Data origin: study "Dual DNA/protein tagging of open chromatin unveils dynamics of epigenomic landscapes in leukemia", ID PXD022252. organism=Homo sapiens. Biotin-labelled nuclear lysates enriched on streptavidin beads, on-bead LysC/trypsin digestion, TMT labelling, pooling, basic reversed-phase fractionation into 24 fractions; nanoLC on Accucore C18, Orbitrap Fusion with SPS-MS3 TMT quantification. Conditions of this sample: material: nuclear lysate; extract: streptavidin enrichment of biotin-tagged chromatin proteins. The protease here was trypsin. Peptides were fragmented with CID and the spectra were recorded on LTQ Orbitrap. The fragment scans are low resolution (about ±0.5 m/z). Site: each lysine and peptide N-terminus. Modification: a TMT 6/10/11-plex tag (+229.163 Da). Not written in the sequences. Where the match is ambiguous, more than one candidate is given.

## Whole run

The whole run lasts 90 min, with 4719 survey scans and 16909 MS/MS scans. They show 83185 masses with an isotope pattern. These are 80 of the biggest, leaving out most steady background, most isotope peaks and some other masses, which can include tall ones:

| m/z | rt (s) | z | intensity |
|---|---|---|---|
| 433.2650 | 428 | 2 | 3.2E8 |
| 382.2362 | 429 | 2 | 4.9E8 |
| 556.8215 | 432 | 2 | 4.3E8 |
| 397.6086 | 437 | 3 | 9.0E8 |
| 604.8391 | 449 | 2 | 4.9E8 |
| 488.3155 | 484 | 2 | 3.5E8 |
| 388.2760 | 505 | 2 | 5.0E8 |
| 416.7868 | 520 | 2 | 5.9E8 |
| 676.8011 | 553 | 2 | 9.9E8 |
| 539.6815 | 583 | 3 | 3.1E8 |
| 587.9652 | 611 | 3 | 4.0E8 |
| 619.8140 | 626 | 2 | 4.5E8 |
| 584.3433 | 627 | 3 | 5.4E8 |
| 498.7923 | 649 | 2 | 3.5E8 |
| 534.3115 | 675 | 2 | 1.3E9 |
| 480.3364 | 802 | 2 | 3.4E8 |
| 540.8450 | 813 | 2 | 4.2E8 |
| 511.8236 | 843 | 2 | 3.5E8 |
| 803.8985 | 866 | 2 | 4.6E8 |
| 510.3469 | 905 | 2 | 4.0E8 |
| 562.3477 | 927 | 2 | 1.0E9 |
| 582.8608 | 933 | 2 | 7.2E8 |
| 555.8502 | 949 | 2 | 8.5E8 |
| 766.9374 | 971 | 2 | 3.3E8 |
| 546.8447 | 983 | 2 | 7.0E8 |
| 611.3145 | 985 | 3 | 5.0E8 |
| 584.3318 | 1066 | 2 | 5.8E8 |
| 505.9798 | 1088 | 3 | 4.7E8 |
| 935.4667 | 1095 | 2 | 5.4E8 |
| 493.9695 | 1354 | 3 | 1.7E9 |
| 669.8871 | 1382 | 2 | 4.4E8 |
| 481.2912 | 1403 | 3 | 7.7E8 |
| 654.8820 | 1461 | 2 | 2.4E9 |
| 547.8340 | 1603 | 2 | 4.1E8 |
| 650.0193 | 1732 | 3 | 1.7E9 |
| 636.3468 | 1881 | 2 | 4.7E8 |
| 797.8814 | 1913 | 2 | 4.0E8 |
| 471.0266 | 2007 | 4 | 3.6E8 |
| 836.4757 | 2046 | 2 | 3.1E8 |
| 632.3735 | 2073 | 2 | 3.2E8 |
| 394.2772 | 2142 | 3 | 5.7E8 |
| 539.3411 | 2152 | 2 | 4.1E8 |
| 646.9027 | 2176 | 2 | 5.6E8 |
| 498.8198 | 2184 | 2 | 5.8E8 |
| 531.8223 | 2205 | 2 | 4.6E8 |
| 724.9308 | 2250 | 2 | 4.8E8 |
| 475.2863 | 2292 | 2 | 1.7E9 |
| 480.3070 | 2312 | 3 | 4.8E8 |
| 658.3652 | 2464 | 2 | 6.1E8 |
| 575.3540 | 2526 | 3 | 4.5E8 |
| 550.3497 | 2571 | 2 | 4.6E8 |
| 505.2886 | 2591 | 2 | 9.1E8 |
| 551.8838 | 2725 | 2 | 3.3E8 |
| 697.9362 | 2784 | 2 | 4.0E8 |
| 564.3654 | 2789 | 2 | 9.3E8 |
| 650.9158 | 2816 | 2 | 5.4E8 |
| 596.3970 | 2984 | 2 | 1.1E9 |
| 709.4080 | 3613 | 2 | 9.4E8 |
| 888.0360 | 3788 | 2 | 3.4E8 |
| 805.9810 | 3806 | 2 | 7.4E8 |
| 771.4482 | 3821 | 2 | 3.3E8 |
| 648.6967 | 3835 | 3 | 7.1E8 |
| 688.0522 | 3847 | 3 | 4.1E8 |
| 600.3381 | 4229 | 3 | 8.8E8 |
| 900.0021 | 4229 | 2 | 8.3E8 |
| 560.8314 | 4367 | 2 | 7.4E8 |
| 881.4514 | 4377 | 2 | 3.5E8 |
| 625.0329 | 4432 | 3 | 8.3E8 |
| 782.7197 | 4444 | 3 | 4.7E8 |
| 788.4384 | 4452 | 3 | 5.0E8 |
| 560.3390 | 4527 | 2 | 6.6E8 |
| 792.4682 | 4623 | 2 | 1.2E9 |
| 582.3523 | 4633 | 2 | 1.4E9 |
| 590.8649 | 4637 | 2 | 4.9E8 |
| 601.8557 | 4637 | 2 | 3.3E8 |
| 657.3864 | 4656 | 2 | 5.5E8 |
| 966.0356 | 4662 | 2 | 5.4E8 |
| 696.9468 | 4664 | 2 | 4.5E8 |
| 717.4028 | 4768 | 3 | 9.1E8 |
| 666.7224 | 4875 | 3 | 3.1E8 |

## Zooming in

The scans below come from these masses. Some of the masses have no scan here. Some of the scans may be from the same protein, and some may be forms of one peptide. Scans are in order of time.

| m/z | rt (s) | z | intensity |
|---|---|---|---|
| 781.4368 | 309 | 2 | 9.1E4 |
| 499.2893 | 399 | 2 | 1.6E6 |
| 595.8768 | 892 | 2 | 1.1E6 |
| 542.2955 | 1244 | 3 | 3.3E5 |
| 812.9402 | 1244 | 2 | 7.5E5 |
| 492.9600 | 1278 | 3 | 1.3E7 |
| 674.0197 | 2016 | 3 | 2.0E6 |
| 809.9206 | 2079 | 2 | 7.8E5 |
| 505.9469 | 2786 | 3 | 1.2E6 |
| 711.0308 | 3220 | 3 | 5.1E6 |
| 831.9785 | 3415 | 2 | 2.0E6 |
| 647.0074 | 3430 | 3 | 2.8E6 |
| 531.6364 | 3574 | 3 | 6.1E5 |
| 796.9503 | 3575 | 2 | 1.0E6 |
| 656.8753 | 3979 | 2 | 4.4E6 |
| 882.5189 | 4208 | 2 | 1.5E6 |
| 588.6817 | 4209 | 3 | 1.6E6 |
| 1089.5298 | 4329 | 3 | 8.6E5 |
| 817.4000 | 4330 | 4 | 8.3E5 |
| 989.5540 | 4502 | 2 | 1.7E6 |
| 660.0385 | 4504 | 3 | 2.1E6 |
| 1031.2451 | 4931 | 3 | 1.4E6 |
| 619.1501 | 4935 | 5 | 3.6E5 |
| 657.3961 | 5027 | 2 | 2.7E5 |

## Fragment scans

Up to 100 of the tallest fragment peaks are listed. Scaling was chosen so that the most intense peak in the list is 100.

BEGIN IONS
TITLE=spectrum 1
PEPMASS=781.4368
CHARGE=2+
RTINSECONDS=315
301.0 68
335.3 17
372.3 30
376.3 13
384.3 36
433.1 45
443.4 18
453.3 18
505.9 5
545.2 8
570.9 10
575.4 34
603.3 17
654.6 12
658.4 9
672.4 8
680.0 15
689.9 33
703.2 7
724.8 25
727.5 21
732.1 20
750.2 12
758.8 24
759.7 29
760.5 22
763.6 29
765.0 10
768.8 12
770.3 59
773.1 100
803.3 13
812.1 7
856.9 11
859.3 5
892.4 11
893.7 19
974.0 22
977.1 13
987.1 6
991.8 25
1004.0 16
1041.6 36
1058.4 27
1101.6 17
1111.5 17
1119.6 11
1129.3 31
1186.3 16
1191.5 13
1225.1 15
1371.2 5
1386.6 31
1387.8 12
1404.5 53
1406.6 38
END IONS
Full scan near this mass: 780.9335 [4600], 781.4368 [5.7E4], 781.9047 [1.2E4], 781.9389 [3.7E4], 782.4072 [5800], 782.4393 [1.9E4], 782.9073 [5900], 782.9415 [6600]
Peak identities: 376.3: y1 +K, 433.1: y2 +G, 575.4: y4 +AA, 1119.6: y9, 301.0: b1 +A, 372.3: b2 +A, 443.4: b3 +A, 672.4: b5 +QT, 1058.4: b9, 1129.3: b10 +A, 1111.5: b10-H2O, 1101.6: y9-H2O or a10
Match: AAAQTNSNAAGK
Match confidence: very strong, 99%
Next best: nothing close
From: SERPINE1 mRNA-binding protein 1 (SERBP1, Q8NC51)

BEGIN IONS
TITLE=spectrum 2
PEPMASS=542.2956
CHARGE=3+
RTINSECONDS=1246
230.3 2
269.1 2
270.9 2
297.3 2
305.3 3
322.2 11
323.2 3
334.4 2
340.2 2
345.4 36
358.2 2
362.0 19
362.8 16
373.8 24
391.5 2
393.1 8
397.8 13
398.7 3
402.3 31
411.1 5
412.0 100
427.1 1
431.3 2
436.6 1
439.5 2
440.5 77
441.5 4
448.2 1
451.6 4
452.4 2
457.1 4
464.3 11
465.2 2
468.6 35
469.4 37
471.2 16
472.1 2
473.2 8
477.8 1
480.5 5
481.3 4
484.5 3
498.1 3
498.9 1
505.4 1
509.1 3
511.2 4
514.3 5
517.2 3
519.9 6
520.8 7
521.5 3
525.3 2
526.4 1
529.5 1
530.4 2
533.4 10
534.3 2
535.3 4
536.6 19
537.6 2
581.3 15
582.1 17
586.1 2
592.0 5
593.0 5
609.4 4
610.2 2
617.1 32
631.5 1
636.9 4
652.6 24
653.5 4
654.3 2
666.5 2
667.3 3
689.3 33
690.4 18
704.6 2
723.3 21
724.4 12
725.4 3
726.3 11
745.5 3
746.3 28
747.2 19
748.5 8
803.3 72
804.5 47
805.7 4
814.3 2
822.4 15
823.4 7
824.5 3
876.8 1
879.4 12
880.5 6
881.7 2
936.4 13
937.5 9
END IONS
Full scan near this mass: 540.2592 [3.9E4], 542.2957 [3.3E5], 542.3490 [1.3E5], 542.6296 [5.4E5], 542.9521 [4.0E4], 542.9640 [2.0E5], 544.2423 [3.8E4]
Peak identities: 322.2: y2 +FR, 393.1: y3 +A, 464.3: y4 +A, 689.3: y7 +PGA, 345.4: y7^2+, 746.3: y8 +G, 373.8: y8^2+, 803.3: y9 +G, 402.3: y9^2+, 609.4: b5, 723.3: b7 +GG, 822.4: b8 +V, 412.0: b8^2+, 879.4: b9 +G, 440.5: b9^2+, 936.4: b10 +G, 468.6: b10^2+, 617.1: b14^2+, 652.6: b15^2+ +A, 726.3: b16^2+ +F, 581.3: b13^2+ or a5, 465.2: y4 isotope, 610.2: b5 isotope, 690.4: y7 isotope, 724.4: b7 isotope, 804.5: y9 isotope, 823.4: b8 isotope, 880.5: b9 isotope, 937.5: b10 isotope
Match: GPGPAGGVGGPGAAAFR
Match confidence: very strong, 99%
Next best: nothing close
From: SWI/SNF-related matrix-associated actin-dependent regulator of chromatin subfamily D member 2 (SMARCD2, Q92925)

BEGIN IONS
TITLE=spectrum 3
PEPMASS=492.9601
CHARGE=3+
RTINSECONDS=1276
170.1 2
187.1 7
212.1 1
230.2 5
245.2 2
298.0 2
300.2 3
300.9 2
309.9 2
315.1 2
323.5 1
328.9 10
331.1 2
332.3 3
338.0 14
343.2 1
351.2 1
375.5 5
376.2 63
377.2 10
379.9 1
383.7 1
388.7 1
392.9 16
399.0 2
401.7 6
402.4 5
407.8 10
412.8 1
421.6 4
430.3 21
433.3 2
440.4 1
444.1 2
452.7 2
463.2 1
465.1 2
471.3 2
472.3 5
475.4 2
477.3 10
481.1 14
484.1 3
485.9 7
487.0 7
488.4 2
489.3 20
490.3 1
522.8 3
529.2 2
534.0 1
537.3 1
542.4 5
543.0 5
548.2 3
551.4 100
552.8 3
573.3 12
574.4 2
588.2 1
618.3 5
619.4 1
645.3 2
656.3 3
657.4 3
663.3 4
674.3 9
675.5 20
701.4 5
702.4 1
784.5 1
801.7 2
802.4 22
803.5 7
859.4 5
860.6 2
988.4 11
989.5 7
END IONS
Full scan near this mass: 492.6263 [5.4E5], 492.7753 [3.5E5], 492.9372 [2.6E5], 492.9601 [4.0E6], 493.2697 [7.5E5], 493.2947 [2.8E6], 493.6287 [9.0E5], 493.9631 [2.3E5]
Peak identities: 376.2: y1 +K, 489.3: y2 +L, 245.2: y2^2+, 618.3: y3 +E, 675.5: y4 +G, 402.4: y5^2+ +Q, 573.3: b3 +LTE, 674.3: b4 +T, 802.4: b5 +Q, 401.7: b5^2+, 859.4: b6 +G, 430.3: b6^2+, 988.4: b7 +E, 551.4: b8^2+ +L, 471.3: y2-H2O, 472.3: y2-NH3, 656.3: b4-H2O, 392.9: b5-H2O^2+, 338.0: b4^2+ or y4^2+, 377.2: y1 isotope, 490.3: y2 isotope, 574.4: b3 isotope, 619.4: y3 isotope, 860.6: b6 isotope, 989.5: b7 isotope
Match: LTETQGELK
Match confidence: very strong, 99%
Next best: nothing close
From: Small kinetochore-associated protein (KNSTRN, Q9Y448)

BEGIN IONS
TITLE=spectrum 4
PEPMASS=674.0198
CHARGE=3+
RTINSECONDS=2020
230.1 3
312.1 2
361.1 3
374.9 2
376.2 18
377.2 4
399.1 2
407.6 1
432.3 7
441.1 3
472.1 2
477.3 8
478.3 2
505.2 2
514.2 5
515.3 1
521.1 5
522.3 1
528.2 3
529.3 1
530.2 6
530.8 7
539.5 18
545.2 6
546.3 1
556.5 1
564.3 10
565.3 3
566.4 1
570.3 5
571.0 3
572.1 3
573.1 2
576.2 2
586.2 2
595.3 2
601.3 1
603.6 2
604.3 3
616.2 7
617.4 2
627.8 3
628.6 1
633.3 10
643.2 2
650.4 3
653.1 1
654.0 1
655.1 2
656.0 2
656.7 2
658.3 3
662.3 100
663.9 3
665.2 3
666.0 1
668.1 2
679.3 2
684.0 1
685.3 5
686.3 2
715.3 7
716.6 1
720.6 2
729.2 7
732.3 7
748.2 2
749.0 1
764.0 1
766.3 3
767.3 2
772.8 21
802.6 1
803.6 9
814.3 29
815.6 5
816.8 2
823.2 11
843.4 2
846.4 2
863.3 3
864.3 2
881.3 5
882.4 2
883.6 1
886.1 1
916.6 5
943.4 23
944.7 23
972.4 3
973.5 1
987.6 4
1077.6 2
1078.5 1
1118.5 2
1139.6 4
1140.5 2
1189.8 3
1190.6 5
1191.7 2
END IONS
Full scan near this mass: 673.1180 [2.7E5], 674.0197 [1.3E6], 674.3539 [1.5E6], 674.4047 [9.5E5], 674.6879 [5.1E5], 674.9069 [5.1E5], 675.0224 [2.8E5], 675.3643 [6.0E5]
Peak identities: 376.2: y1 +K, 477.3: y2 +T, 564.3: y3 +S, 766.3: y5 +SD, 881.3: y6 +D, 1077.6: y8 +PV, 539.5: y8^2+, 685.3: b4, 943.4: b6 +EE, 1139.6: b8 +PV, 570.3: b8^2+, 627.8: b9^2+ +D, 823.2: b13^2+, 863.3: y6-H2O, 662.3: b10-H2O^2+ or y4-NH3, 814.3: b5 or b13-H2O^2+, 377.2: y1 isotope, 478.3: y2 isotope, 565.3: y3 isotope, 686.3: b4 isotope, 864.3: y6-H2O isotope, 882.4: y6 isotope, 1078.5: y8 isotope, 1140.5: b8 isotope
Match: NDILEEPVDSDSTK
Match confidence: very strong, 99%
Next best: nothing close
From: Zinc finger protein 644 (ZNF644, Q9H582)

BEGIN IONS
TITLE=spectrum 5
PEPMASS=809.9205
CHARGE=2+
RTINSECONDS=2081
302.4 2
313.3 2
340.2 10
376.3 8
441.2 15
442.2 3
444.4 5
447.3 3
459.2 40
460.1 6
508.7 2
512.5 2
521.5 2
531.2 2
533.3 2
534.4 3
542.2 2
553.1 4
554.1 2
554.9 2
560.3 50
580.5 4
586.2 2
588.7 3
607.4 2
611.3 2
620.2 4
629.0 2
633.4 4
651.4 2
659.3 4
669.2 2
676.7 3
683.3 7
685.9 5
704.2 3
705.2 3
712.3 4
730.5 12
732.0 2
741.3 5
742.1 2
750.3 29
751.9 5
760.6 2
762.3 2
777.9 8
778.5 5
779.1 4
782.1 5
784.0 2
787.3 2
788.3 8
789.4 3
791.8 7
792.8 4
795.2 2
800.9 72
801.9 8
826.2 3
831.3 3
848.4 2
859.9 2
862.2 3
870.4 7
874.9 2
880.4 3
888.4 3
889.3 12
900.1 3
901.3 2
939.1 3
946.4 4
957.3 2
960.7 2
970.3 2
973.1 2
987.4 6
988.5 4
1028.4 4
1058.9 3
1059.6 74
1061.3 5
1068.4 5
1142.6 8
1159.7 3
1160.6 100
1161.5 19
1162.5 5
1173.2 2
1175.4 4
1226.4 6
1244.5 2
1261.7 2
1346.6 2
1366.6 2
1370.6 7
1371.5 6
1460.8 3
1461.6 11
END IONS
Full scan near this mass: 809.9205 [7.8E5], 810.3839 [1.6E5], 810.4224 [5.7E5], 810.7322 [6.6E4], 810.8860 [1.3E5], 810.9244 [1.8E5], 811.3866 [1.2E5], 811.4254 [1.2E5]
Peak identities: 560.3: y5, 730.5: y7 +GL, 831.3: y8 +T, 1160.6: y11 +AEE, 1261.7: y12 +T, 659.3: b4, 788.3: b5 +E, 889.3: b6 +T, 946.4: b7 +G, 1059.6: b8 +L, 1370.6: b11 +TPL, 712.3: y7-H2O, 441.2: b2-H2O or y4-H2O, 459.2: y4 or b2, 1142.6: b9-H2O or y11-H2O, 800.9: parent-H2O^2+, 789.4: b5 isotope, 1161.5: y11 isotope, 1371.5: b11 isotope
Match: QTAEETGLTPLET
Match confidence: very strong, 99%
Next best: nothing close
From: Cell division cycle protein 16 homolog (CDC16, Q13042)

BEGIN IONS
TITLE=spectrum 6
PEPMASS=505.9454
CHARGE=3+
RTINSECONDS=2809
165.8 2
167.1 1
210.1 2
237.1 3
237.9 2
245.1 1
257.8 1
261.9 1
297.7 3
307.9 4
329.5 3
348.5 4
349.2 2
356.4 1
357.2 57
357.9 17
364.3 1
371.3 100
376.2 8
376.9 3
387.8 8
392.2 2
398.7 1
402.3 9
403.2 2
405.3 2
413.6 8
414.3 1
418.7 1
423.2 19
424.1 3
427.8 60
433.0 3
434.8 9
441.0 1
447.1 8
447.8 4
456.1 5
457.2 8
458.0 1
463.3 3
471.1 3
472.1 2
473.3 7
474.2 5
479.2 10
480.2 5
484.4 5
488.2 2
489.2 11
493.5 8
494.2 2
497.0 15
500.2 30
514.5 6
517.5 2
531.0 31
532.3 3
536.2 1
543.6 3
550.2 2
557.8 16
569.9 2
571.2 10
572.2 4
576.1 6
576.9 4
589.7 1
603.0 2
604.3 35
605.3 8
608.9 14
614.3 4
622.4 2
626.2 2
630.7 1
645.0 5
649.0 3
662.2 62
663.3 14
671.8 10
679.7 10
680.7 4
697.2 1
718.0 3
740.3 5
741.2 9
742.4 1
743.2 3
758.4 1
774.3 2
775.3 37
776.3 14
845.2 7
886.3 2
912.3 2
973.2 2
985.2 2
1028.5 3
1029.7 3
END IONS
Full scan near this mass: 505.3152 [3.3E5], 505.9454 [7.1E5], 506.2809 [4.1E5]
Peak identities: 402.3: y3 +LNR, 531.0: y4 +E, 662.2: y5 +M, 775.3: y6 +L, 457.2: b2 +VQ, 604.3: b3 +F, 741.2: b4 +H, 371.3: b4^2+, 427.8: b5^2+ +L, 493.5: b6^2+ +M, 557.8: b7^2+ +E, 614.3: b8^2+ +L, 671.8: b9^2+ +N, 500.2: parent-H2O^3+, 403.2: y3 isotope, 458.0: b2 isotope, 605.3: b3 isotope, 663.3: y5 isotope, 742.4: b4 isotope, 776.3: y6 isotope
Match: VQFHLMELNR
Match confidence: very strong, 98%
Next best: nothing close
From: FAST kinase domain-containing protein 1, mitochondrial (FASTKD1, Q53R41)

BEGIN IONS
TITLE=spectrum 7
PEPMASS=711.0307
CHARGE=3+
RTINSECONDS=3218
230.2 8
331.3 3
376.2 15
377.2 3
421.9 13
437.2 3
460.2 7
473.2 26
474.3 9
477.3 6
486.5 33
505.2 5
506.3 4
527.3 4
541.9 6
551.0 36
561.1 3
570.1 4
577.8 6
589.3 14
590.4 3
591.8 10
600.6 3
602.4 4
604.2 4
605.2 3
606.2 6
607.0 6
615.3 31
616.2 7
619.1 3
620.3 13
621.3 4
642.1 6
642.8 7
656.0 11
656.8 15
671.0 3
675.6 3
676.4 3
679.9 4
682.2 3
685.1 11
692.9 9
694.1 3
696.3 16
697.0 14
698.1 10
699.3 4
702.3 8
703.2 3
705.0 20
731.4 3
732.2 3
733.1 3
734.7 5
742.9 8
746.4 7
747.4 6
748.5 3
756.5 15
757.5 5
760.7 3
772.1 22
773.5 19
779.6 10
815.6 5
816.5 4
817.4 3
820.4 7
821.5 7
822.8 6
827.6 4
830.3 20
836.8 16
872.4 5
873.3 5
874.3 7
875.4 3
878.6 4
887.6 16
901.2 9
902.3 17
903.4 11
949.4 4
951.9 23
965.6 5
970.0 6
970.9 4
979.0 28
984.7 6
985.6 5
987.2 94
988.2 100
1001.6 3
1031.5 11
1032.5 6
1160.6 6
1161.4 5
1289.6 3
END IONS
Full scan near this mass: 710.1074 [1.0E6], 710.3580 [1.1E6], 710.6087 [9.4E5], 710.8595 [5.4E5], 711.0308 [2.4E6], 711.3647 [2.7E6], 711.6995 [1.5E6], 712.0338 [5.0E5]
Peak identities: 376.2: y1 +K, 473.2: y2 +P, 620.3: y3 +F, 820.4: y5 +TV, 486.5: y6^2+ +E[Cation:Na], 551.0: y7^2+ +E, 615.3: y8^2+ +E, 679.9: y9^2+ +E, 772.1: y11^2+ +IA, 836.8: y12^2+ +E, 901.2: y13^2+ +E, 331.3: b1 +T, 460.2: b2 +E, 589.3: b3 +E, 702.3: b4 +I, 773.5: b5 +A, 902.3: b6 +E, 1031.5: b7 +E, 1160.6: b8 +E, 656.8: b9^2+ +E[Cation:Na], 756.5: b11^2+ +TV, 830.3: b12^2+ +F, 602.4: y3-H2O, 705.0: parent-H2O^3+, 377.2: y1 isotope, 474.3: y2 isotope, 590.4: b3 isotope, 621.3: y3 isotope, 703.2: b4 isotope, 903.4: b6 isotope, 1032.5: b7 isotope, 1161.4: b8 isotope
Match: TEEIAEEEETVFPK with a sodium ion in place of a proton (+21.982 Da); the site is not settled
Match confidence: strong, 90%
Next best: nothing close
From: Nucleolar RNA helicase 2 (DDX21, Q9NR30)

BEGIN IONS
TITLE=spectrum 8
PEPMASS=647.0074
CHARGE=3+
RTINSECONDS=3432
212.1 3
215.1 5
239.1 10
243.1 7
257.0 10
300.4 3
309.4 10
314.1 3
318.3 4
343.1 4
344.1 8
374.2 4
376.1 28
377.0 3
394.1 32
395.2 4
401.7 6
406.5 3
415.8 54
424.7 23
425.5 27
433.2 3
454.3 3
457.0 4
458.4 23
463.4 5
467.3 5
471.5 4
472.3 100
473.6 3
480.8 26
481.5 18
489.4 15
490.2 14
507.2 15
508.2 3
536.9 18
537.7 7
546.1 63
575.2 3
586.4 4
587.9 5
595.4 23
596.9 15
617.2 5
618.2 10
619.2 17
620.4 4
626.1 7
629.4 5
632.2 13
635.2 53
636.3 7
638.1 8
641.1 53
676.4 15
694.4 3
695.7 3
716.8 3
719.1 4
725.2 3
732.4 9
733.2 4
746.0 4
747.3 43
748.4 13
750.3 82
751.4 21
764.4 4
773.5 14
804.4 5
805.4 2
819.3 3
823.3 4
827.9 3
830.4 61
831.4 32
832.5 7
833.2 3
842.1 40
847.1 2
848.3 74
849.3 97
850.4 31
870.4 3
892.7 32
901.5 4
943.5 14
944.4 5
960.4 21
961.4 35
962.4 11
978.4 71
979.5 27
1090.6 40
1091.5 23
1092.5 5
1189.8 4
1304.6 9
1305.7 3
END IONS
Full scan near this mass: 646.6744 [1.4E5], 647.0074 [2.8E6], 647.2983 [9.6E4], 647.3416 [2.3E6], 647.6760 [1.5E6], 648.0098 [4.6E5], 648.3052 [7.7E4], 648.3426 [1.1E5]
Peak identities: 257.0: y2 +TH, 394.1: y3 +H, 507.2: y4 +I, 635.2: y5 +Q, 750.3: y6 +D, 849.3: y7 +V, 425.5: y7^2+, 978.4: y8 +E, 596.9: y10^2+ +TI, 632.2: y11^2+ +A, 725.2: y13^2+ +EG, 619.2: b3 +FLE, 676.4: b4 +G, 747.3: b5 +A, 848.3: b6 +T, 961.4: b7 +I, 481.5: b7^2+, 1090.6: b8 +E, 595.4: b9^2+ +V, 1304.6: b10 +D, 773.5: b12^2+ +QI, 842.1: b13^2+ +H, 892.7: b14^2+ +T, 239.1: y2-H2O, 617.2: y5-H2O, 618.2: y5-NH3, 732.4: y6-H2O, 960.4: y8-H2O, 830.4: b6-H2O, 943.5: b7-H2O, 536.9: b8-H2O^2+, 376.1: y3-H2O or y6^2+, 472.3: b7-H2O^2+ or b2-H2O, 546.1: y9^2+ or b8^2+, 641.1: parent-H2O^3+, 395.2: y3 isotope, 508.2: y4 isotope, 620.4: b3 isotope, 636.3: y5 isotope, 748.4: b5 isotope, 751.4: y6 isotope, 831.4: b6-H2O isotope, 850.4: y7 isotope, 944.4: b7-H2O isotope, 962.4: b7 isotope, 979.5: y8 isotope, 1305.7: b10 isotope
Match: FLEGATIEVDQIHTH
Match confidence: very strong, 99%
Next best: nothing close
From: Transformation/transcription domain-associated protein (TRRAP, Q9Y4A5)

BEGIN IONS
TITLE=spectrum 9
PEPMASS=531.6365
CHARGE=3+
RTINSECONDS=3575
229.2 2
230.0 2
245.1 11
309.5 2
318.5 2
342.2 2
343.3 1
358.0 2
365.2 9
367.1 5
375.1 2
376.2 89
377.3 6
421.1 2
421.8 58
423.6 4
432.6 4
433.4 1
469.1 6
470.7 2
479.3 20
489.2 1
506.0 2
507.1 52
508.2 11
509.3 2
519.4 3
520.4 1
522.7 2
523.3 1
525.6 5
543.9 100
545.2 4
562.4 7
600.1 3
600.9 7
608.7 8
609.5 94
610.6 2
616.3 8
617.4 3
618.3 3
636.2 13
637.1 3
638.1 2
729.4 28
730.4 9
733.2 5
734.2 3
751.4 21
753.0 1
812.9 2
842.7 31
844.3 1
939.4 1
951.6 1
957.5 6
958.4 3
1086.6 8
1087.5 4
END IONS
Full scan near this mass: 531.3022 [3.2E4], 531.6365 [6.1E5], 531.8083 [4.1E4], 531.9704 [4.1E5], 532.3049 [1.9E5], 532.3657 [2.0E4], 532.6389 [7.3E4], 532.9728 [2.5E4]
Peak identities: 376.2: y1 +K, 507.1: y2 +M, 636.2: y3 +E, 751.4: y4 +D, 432.6: y5^2+ +L, 616.3: b4, 729.4: b5 +L, 365.2: b5^2+, 842.7: b6 +L, 421.8: b6^2+, 957.5: b7 +D, 479.3: b7^2+, 1086.6: b8 +E, 543.9: b8^2+, 609.5: b9^2+ +M, 377.3: y1 isotope, 508.2: y2 isotope, 617.4: b4 isotope, 637.1: y3 isotope, 730.4: b5 isotope, 958.4: b7 isotope, 1087.5: b8 isotope
Match: ASVELLDEMK
Match confidence: very strong, 99%
Next best: nothing close
From: Protein Aster-A (GRAMD1A, Q96CP6)

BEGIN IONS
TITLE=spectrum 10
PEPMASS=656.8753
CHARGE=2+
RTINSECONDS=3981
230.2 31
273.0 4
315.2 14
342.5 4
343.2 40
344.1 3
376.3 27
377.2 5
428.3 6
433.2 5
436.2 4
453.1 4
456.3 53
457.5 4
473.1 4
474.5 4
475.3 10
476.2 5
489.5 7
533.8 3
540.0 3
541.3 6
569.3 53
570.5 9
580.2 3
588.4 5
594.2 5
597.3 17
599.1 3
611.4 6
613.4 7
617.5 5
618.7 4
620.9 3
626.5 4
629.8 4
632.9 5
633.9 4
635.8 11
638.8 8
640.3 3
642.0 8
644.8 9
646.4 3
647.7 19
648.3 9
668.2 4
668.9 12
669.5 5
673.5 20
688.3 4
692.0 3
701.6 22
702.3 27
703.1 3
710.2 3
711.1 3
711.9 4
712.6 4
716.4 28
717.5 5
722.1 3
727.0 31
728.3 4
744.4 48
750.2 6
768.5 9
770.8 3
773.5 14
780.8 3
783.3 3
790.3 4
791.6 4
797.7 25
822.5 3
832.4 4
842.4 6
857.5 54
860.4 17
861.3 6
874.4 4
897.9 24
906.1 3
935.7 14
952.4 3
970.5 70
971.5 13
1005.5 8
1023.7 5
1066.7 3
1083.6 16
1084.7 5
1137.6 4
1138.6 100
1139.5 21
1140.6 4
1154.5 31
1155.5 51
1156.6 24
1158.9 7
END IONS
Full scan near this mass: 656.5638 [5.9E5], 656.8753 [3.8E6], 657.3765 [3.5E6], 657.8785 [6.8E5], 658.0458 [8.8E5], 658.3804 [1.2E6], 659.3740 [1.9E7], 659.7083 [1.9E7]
Peak identities: 453.1: y3 +YDR, 597.3: y5 +GS, 744.4: y6 +F, 857.5: y7 +I, 970.5: y8 +L, 343.2: b1 +L, 456.3: b2 +L, 569.3: b3 +I, 716.4: b4 +F, 773.5: b5 +G, 860.4: b6 +S, 1023.7: b7 +Y, 1138.6: b8 +D, 436.2: y3-NH3, 580.2: y5-NH3, 842.4: b6-H2O, 1005.5: b7-H2O, 315.2: a1, 428.3: a2, 541.3: a3, 647.7: parent-H2O^2+, 457.5: b2 isotope, 570.5: b3 isotope, 717.5: b4 isotope, 861.3: b6 isotope, 971.5: y8 isotope, 1139.5: b8 isotope
Match: LLIFGSYDR
Match confidence: very strong, 99%
Next best: nothing close
From: PDZ domain-containing protein 8 (PDZD8, Q8NEN9)

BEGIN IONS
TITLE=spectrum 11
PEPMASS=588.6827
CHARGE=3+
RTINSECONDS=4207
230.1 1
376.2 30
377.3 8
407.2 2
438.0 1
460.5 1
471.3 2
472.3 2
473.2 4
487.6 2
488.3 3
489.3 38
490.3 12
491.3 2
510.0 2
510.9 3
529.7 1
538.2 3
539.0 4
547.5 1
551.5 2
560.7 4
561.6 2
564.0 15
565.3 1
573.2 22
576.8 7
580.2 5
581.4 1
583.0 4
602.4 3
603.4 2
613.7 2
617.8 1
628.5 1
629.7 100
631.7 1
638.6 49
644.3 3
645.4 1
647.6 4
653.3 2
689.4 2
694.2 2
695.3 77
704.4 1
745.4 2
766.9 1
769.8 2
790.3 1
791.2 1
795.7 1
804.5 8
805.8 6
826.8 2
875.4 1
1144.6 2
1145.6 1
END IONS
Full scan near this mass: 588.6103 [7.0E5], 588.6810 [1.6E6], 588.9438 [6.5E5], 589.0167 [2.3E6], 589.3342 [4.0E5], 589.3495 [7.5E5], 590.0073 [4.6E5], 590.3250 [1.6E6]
Peak identities: 376.2: y1 +K, 489.3: y2 +L, 602.4: y3 +L, 689.4: y4 +S, 875.4: b7, 538.2: b9^2+ +VT, 638.6: b11^2+ +SL, 695.3: b12^2+ +L, 472.3: y2-NH3, 1144.6: b10-H2O, 629.7: b11-H2O^2+, 573.2: b10-H2O^2+ or b10-NH3^2+, 583.0: parent-H2O^3+, 377.3: y1 isotope, 490.3: y2 isotope, 1145.6: b10-H2O isotope
Match: TGAGMVEVTSLLK
Match confidence: very strong, 99%
Next best: nothing close
From: Zinc finger protein 644 (ZNF644, Q9H582)

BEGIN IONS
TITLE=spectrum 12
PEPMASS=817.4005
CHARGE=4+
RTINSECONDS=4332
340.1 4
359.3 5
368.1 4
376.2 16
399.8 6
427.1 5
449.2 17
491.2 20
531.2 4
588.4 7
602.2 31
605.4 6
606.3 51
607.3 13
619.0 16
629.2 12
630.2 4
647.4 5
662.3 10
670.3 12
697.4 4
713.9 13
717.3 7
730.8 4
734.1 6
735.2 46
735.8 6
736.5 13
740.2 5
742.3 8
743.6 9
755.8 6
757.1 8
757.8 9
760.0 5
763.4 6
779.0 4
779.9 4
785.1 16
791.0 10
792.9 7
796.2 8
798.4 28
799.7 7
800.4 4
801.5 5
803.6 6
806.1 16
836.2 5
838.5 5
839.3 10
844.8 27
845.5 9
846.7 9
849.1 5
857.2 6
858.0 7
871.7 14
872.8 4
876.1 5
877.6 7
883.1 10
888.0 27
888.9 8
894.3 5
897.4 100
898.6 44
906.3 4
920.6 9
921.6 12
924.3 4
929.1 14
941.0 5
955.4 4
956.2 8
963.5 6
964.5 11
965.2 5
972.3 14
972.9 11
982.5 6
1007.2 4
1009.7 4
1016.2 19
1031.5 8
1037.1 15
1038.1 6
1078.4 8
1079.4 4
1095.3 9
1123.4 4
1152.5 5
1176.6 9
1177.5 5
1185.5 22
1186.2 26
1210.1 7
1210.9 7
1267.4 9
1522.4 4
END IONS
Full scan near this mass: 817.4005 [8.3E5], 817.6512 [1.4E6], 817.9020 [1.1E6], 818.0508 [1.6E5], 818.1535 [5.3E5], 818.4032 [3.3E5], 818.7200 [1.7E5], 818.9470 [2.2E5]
Peak identities: 376.2: y1 +K, 491.2: y2 +D, 606.3: y3 +D, 735.2: y4 +E, 368.1: y4^2+, 1078.4: y7 +DDI, 670.3: y9^2+ +NF, 713.9: y10^2+ +S, 871.7: y13^2+ +IDS, 929.1: y14^2+ +D, 972.3: y15^2+ +S, 1016.2: y16^2+ +S, 1185.5: y19^2+ +PEL, 531.2: b3 +ETA, 602.2: b4 +A, 798.4: b6 +PV, 897.4: b7 +V, 449.2: b7^2+, 619.0: b10^2+ +PEL, 662.3: b11^2+ +S, 763.4: b13^2+ +SD, 877.6: b15^2+ +ID, 964.5: b17^2+ +SS, 1095.3: b19^2+ +NF, 1152.5: b20^2+ +D, 1210.1: b21^2+ +D, 717.3: y4-H2O, 1176.6: y19-H2O^2+, 607.3: y3 isotope, 1079.4: y7 isotope
Match: ETAAPVVPELSSDIDSSNFDDIEDDK
Match confidence: very strong, 99%
Next best: nothing close
From: Rho-associated protein kinase 2 (ROCK2, O75116)

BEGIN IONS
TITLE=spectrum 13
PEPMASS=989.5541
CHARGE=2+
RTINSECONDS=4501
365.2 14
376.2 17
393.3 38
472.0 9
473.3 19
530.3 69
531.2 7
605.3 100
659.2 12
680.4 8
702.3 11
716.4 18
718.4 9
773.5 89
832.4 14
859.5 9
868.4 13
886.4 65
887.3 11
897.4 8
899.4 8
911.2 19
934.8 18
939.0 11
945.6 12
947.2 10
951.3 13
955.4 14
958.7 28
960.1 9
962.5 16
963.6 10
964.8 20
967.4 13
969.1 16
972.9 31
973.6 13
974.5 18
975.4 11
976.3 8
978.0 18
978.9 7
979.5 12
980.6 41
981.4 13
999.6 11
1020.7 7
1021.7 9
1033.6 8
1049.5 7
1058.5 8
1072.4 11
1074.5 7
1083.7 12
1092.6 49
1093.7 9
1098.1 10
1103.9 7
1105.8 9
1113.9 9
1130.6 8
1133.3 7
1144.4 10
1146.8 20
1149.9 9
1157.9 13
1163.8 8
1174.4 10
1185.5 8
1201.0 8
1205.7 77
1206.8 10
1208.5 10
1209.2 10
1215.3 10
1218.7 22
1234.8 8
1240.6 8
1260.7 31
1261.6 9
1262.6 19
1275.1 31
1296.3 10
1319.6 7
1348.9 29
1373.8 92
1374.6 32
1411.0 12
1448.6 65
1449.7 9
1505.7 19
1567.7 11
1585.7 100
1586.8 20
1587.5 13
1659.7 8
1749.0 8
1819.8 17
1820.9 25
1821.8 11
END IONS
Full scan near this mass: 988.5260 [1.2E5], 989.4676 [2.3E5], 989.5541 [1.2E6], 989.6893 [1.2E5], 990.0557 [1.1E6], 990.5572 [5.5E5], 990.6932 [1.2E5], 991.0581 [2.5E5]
Peak identities: 376.2: y1 +K, 473.3: y2 +P, 530.3: y3 +G, 659.2: y4 +E, 716.4: y5 +G, 773.5: y6 +G, 886.4: y7 +I, 999.6: y8 +I, 1146.8: y9 +F, 1260.7: y10 +N, 1373.8: y11 +L, 1585.7: y13 +PD, 393.3: b1 +Y, 605.3: b3 +PD, 718.4: b4 +L, 832.4: b5 +N, 979.5: b6 +F, 1092.6: b7 +I, 1205.7: b8 +I, 1262.6: b9 +G, 1319.6: b10 +G, 1448.6: b11 +E, 1505.7: b12 +G, 868.4: y7-H2O, 962.5: b6-NH3, 1074.5: b7-H2O, 365.2: a1, 1234.8: a9, 980.6: parent-H2O^2+, 531.2: y3 isotope, 887.3: y7 isotope, 963.6: b6-NH3 isotope, 1093.7: b7 isotope, 1206.8: b8 isotope, 1261.6: y10 isotope, 1374.6: y11 isotope, 1449.7: b11 isotope, 1586.8: y13 isotope
Match: YPDLNFIIGGEGPK
Match confidence: very strong, 99%
Next best: nothing close
From: Phosphatidylinositol N-acetylglucosaminyltransferase subunit A (PIGA, P37287)

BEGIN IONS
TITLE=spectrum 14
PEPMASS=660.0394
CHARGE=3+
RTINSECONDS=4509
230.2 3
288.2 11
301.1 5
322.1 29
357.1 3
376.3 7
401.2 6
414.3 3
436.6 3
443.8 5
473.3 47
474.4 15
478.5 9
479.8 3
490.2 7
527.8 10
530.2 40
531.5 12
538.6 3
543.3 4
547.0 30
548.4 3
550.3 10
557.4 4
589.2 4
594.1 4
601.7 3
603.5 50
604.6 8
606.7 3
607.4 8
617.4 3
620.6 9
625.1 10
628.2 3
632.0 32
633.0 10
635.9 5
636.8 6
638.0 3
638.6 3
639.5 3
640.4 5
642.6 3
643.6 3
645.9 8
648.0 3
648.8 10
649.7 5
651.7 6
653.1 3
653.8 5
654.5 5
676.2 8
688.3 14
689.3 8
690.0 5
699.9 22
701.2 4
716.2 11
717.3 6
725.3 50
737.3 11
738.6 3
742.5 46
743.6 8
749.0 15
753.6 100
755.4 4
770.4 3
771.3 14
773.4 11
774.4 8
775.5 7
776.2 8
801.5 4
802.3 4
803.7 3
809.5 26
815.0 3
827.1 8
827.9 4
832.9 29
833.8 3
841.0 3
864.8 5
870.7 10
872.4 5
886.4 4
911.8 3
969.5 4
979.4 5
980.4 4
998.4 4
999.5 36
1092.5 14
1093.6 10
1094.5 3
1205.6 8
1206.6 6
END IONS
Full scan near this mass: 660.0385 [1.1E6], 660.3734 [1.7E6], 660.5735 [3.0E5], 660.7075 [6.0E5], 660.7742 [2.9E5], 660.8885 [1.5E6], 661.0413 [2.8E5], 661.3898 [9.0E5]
Same neutral mass as scan 13, at another charge and at about the same time. The peaks in common include that scan's b7, b8, y1, y2, y3, y6, y7 and y8.
Peak identities: 376.3: y1 +K, 473.3: y2 +P, 530.2: y3 +G, 773.4: y6 +GGE, 886.4: y7 +I, 443.8: y7^2+, 999.5: y8 +I, 490.2: b2 +YP, 979.4: b6, 1092.5: b7 +I, 547.0: b7^2+, 1205.6: b8 +I, 603.5: b8^2+, 632.0: b9^2+ +G, 725.3: b11^2+ +GE, 753.6: b12^2+ +G, 755.4: y6-H2O, 474.4: y2 isotope, 980.4: b6 isotope, 1093.6: b7 isotope, 1206.6: b8 isotope
Match: YPDLNFIIGGEGPK
Match confidence: very strong, 99%
Next best: nothing close
From: Phosphatidylinositol N-acetylglucosaminyltransferase subunit A (PIGA, P37287)

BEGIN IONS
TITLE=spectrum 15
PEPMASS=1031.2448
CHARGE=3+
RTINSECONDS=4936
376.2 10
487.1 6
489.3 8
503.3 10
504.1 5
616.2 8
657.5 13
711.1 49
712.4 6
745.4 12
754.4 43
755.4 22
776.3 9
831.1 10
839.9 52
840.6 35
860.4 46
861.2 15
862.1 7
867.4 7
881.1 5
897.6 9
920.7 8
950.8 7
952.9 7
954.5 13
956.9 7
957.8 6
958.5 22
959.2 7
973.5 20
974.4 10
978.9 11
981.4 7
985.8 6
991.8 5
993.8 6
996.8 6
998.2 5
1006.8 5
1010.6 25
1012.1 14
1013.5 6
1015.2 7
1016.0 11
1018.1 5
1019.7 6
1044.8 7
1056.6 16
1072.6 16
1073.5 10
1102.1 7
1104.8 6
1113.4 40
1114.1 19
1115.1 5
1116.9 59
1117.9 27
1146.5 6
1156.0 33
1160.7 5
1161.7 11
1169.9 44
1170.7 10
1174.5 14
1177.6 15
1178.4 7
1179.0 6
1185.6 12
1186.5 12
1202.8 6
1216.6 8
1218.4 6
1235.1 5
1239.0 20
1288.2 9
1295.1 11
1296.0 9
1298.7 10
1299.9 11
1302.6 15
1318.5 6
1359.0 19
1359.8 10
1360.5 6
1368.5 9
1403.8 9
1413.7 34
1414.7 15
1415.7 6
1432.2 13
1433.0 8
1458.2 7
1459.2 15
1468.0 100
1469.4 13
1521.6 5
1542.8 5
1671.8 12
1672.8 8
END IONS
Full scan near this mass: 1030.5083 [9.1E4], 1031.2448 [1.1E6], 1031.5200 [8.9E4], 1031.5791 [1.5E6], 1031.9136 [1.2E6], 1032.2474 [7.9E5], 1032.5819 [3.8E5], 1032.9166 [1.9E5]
Peak identities: 376.2: y1 +K, 489.3: y2 +L, 657.5: y4 +PA, 754.4: y5 +P, 867.4: y6 +L, 981.4: y7 +N, 1177.6: y9 +PV, 711.1: y11^2+ +SR, 839.9: y13^2+ +EE, 897.6: y14^2+ +D, 954.5: y15^2+ +L, 1010.6: y16^2+ +L, 1116.9: y18^2+ +LV, 1174.5: y19^2+ +D, 1239.0: y20^2+ +E, 1295.1: y21^2+ +I, 503.3: b3 +GSE, 616.2: b4 +I, 745.4: b5 +E, 860.4: b6 +D, 973.5: b7 +L, 1072.6: b8 +V, 1185.6: b9 +L, 1298.7: b10 +L, 1413.7: b11 +D, 1542.8: b12 +E, 1671.8: b13 +E, 958.5: b15^2+ +SR, 1056.6: b17^2+ +PV, 1113.4: b18^2+ +N, 1169.9: b19^2+ +L, 1302.6: b22^2+ +PPA, 1359.0: b23^2+ +L, 831.1: y13-H2O^2+, 755.4: y5 isotope, 861.2: b6 isotope, 974.4: b7 isotope, 1073.5: b8 isotope, 1414.7: b11 isotope, 1672.8: b13 isotope
Match: GSEIEDLVLLDEESRPVNLPPALK
Match confidence: very strong, 99%
Next best: nothing close
From: CDKN2A-interacting protein (CDKN2AIP, Q9NXV6)

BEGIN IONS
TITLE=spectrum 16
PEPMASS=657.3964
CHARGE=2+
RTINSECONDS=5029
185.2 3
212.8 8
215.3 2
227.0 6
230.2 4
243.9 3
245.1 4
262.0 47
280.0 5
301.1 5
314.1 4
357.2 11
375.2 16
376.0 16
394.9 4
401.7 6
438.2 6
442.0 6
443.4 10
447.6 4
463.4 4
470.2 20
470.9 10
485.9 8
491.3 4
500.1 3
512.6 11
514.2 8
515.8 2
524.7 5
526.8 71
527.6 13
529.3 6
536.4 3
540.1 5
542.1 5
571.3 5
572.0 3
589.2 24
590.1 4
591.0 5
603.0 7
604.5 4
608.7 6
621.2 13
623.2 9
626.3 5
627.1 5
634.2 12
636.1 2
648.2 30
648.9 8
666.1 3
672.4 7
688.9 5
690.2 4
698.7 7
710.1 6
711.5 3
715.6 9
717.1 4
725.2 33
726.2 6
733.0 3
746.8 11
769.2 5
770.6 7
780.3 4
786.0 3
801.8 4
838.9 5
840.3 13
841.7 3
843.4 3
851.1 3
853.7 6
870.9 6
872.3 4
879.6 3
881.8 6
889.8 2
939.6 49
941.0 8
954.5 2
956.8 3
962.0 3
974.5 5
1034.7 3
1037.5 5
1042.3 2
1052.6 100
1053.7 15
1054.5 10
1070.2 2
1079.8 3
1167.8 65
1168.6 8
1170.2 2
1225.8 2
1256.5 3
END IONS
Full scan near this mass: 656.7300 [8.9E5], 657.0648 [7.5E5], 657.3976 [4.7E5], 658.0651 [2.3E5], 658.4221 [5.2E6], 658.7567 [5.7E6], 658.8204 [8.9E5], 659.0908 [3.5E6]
Peak identities: 262.0: y2 +DQ, 375.2: y3 +I, 589.2: y5 +DV, 872.3: y8 +AIV, 626.3: b4, 725.2: b5 +V, 840.3: b6 +D, 939.6: b7 +V, 1052.6: b8 +I, 1167.8: b9 +D, 357.2: y3-H2O, 571.3: y5-H2O, 954.5: y9-NH3, 1034.7: b8-H2O, 648.2: parent-H2O^2+, 590.1: y5 isotope, 726.2: b5 isotope, 1053.7: b8 isotope
Match: LVAIVDVIDQ
Match confidence: very strong, 99%
Next best: nothing close
From: Large ribosomal subunit protein eL14 (RPL14, P50914)

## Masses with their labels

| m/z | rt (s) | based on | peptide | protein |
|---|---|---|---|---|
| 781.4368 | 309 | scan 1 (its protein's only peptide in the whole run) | AAAQTNSNAAGK | SERBP1 (rests on one peptide) |
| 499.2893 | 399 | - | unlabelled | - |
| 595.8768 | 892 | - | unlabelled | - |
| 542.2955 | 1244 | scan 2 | GPGPAGGVGGPGAAAFR | SMARCD2 |
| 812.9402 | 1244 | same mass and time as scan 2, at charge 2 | GPGPAGGVGGPGAAAFR | SMARCD2 |
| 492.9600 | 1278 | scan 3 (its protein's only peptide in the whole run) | LTETQGELK | KNSTRN (rests on one peptide) |
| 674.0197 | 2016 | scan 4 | NDILEEPVDSDSTK | ZNF644 |
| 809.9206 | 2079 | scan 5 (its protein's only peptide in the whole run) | QTAEETGLTPLET | CDC16 (rests on one peptide) |
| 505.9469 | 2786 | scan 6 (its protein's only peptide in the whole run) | VQFHLMELNR | FASTKD1 (rests on one peptide) |
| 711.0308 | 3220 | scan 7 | TEEIAEEEETVFPK with a sodium ion in place of a proton (+21.982 Da); the site is not settled | DDX21 |
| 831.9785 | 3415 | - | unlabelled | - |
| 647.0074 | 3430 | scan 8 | FLEGATIEVDQIHTH | TRRAP |
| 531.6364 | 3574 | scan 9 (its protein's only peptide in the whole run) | ASVELLDEMK | GRAMD1A (rests on one peptide) |
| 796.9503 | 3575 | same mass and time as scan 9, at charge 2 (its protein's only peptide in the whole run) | ASVELLDEMK | GRAMD1A (rests on one peptide) |
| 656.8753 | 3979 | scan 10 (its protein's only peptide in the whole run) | LLIFGSYDR | PDZD8 (rests on one peptide) |
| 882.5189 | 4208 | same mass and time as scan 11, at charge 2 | TGAGMVEVTSLLK | ZNF644 |
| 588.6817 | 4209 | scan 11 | TGAGMVEVTSLLK | ZNF644 |
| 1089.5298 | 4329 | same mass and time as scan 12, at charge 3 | ETAAPVVPELSSDIDSSNFDDIEDDK | ROCK2 |
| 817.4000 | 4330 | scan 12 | ETAAPVVPELSSDIDSSNFDDIEDDK | ROCK2 |
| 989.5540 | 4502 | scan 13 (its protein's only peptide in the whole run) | YPDLNFIIGGEGPK | PIGA (rests on one peptide) |
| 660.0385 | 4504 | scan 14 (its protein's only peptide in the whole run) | YPDLNFIIGGEGPK | PIGA (rests on one peptide) |
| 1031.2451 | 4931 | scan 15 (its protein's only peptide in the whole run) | GSEIEDLVLLDEESRPVNLPPALK | CDKN2AIP (rests on one peptide) |
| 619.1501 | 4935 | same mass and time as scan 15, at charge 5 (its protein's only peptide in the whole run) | GSEIEDLVLLDEESRPVNLPPALK | CDKN2AIP (rests on one peptide) |
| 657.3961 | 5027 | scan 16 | LVAIVDVIDQ | RPL14 |

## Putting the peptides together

- Scans 4 and 11: 2 peptides of Zinc finger protein 644 (ZNF644, Q9H582). These scans cover residues 628-641 and 1296-1308 of its 1327 residues.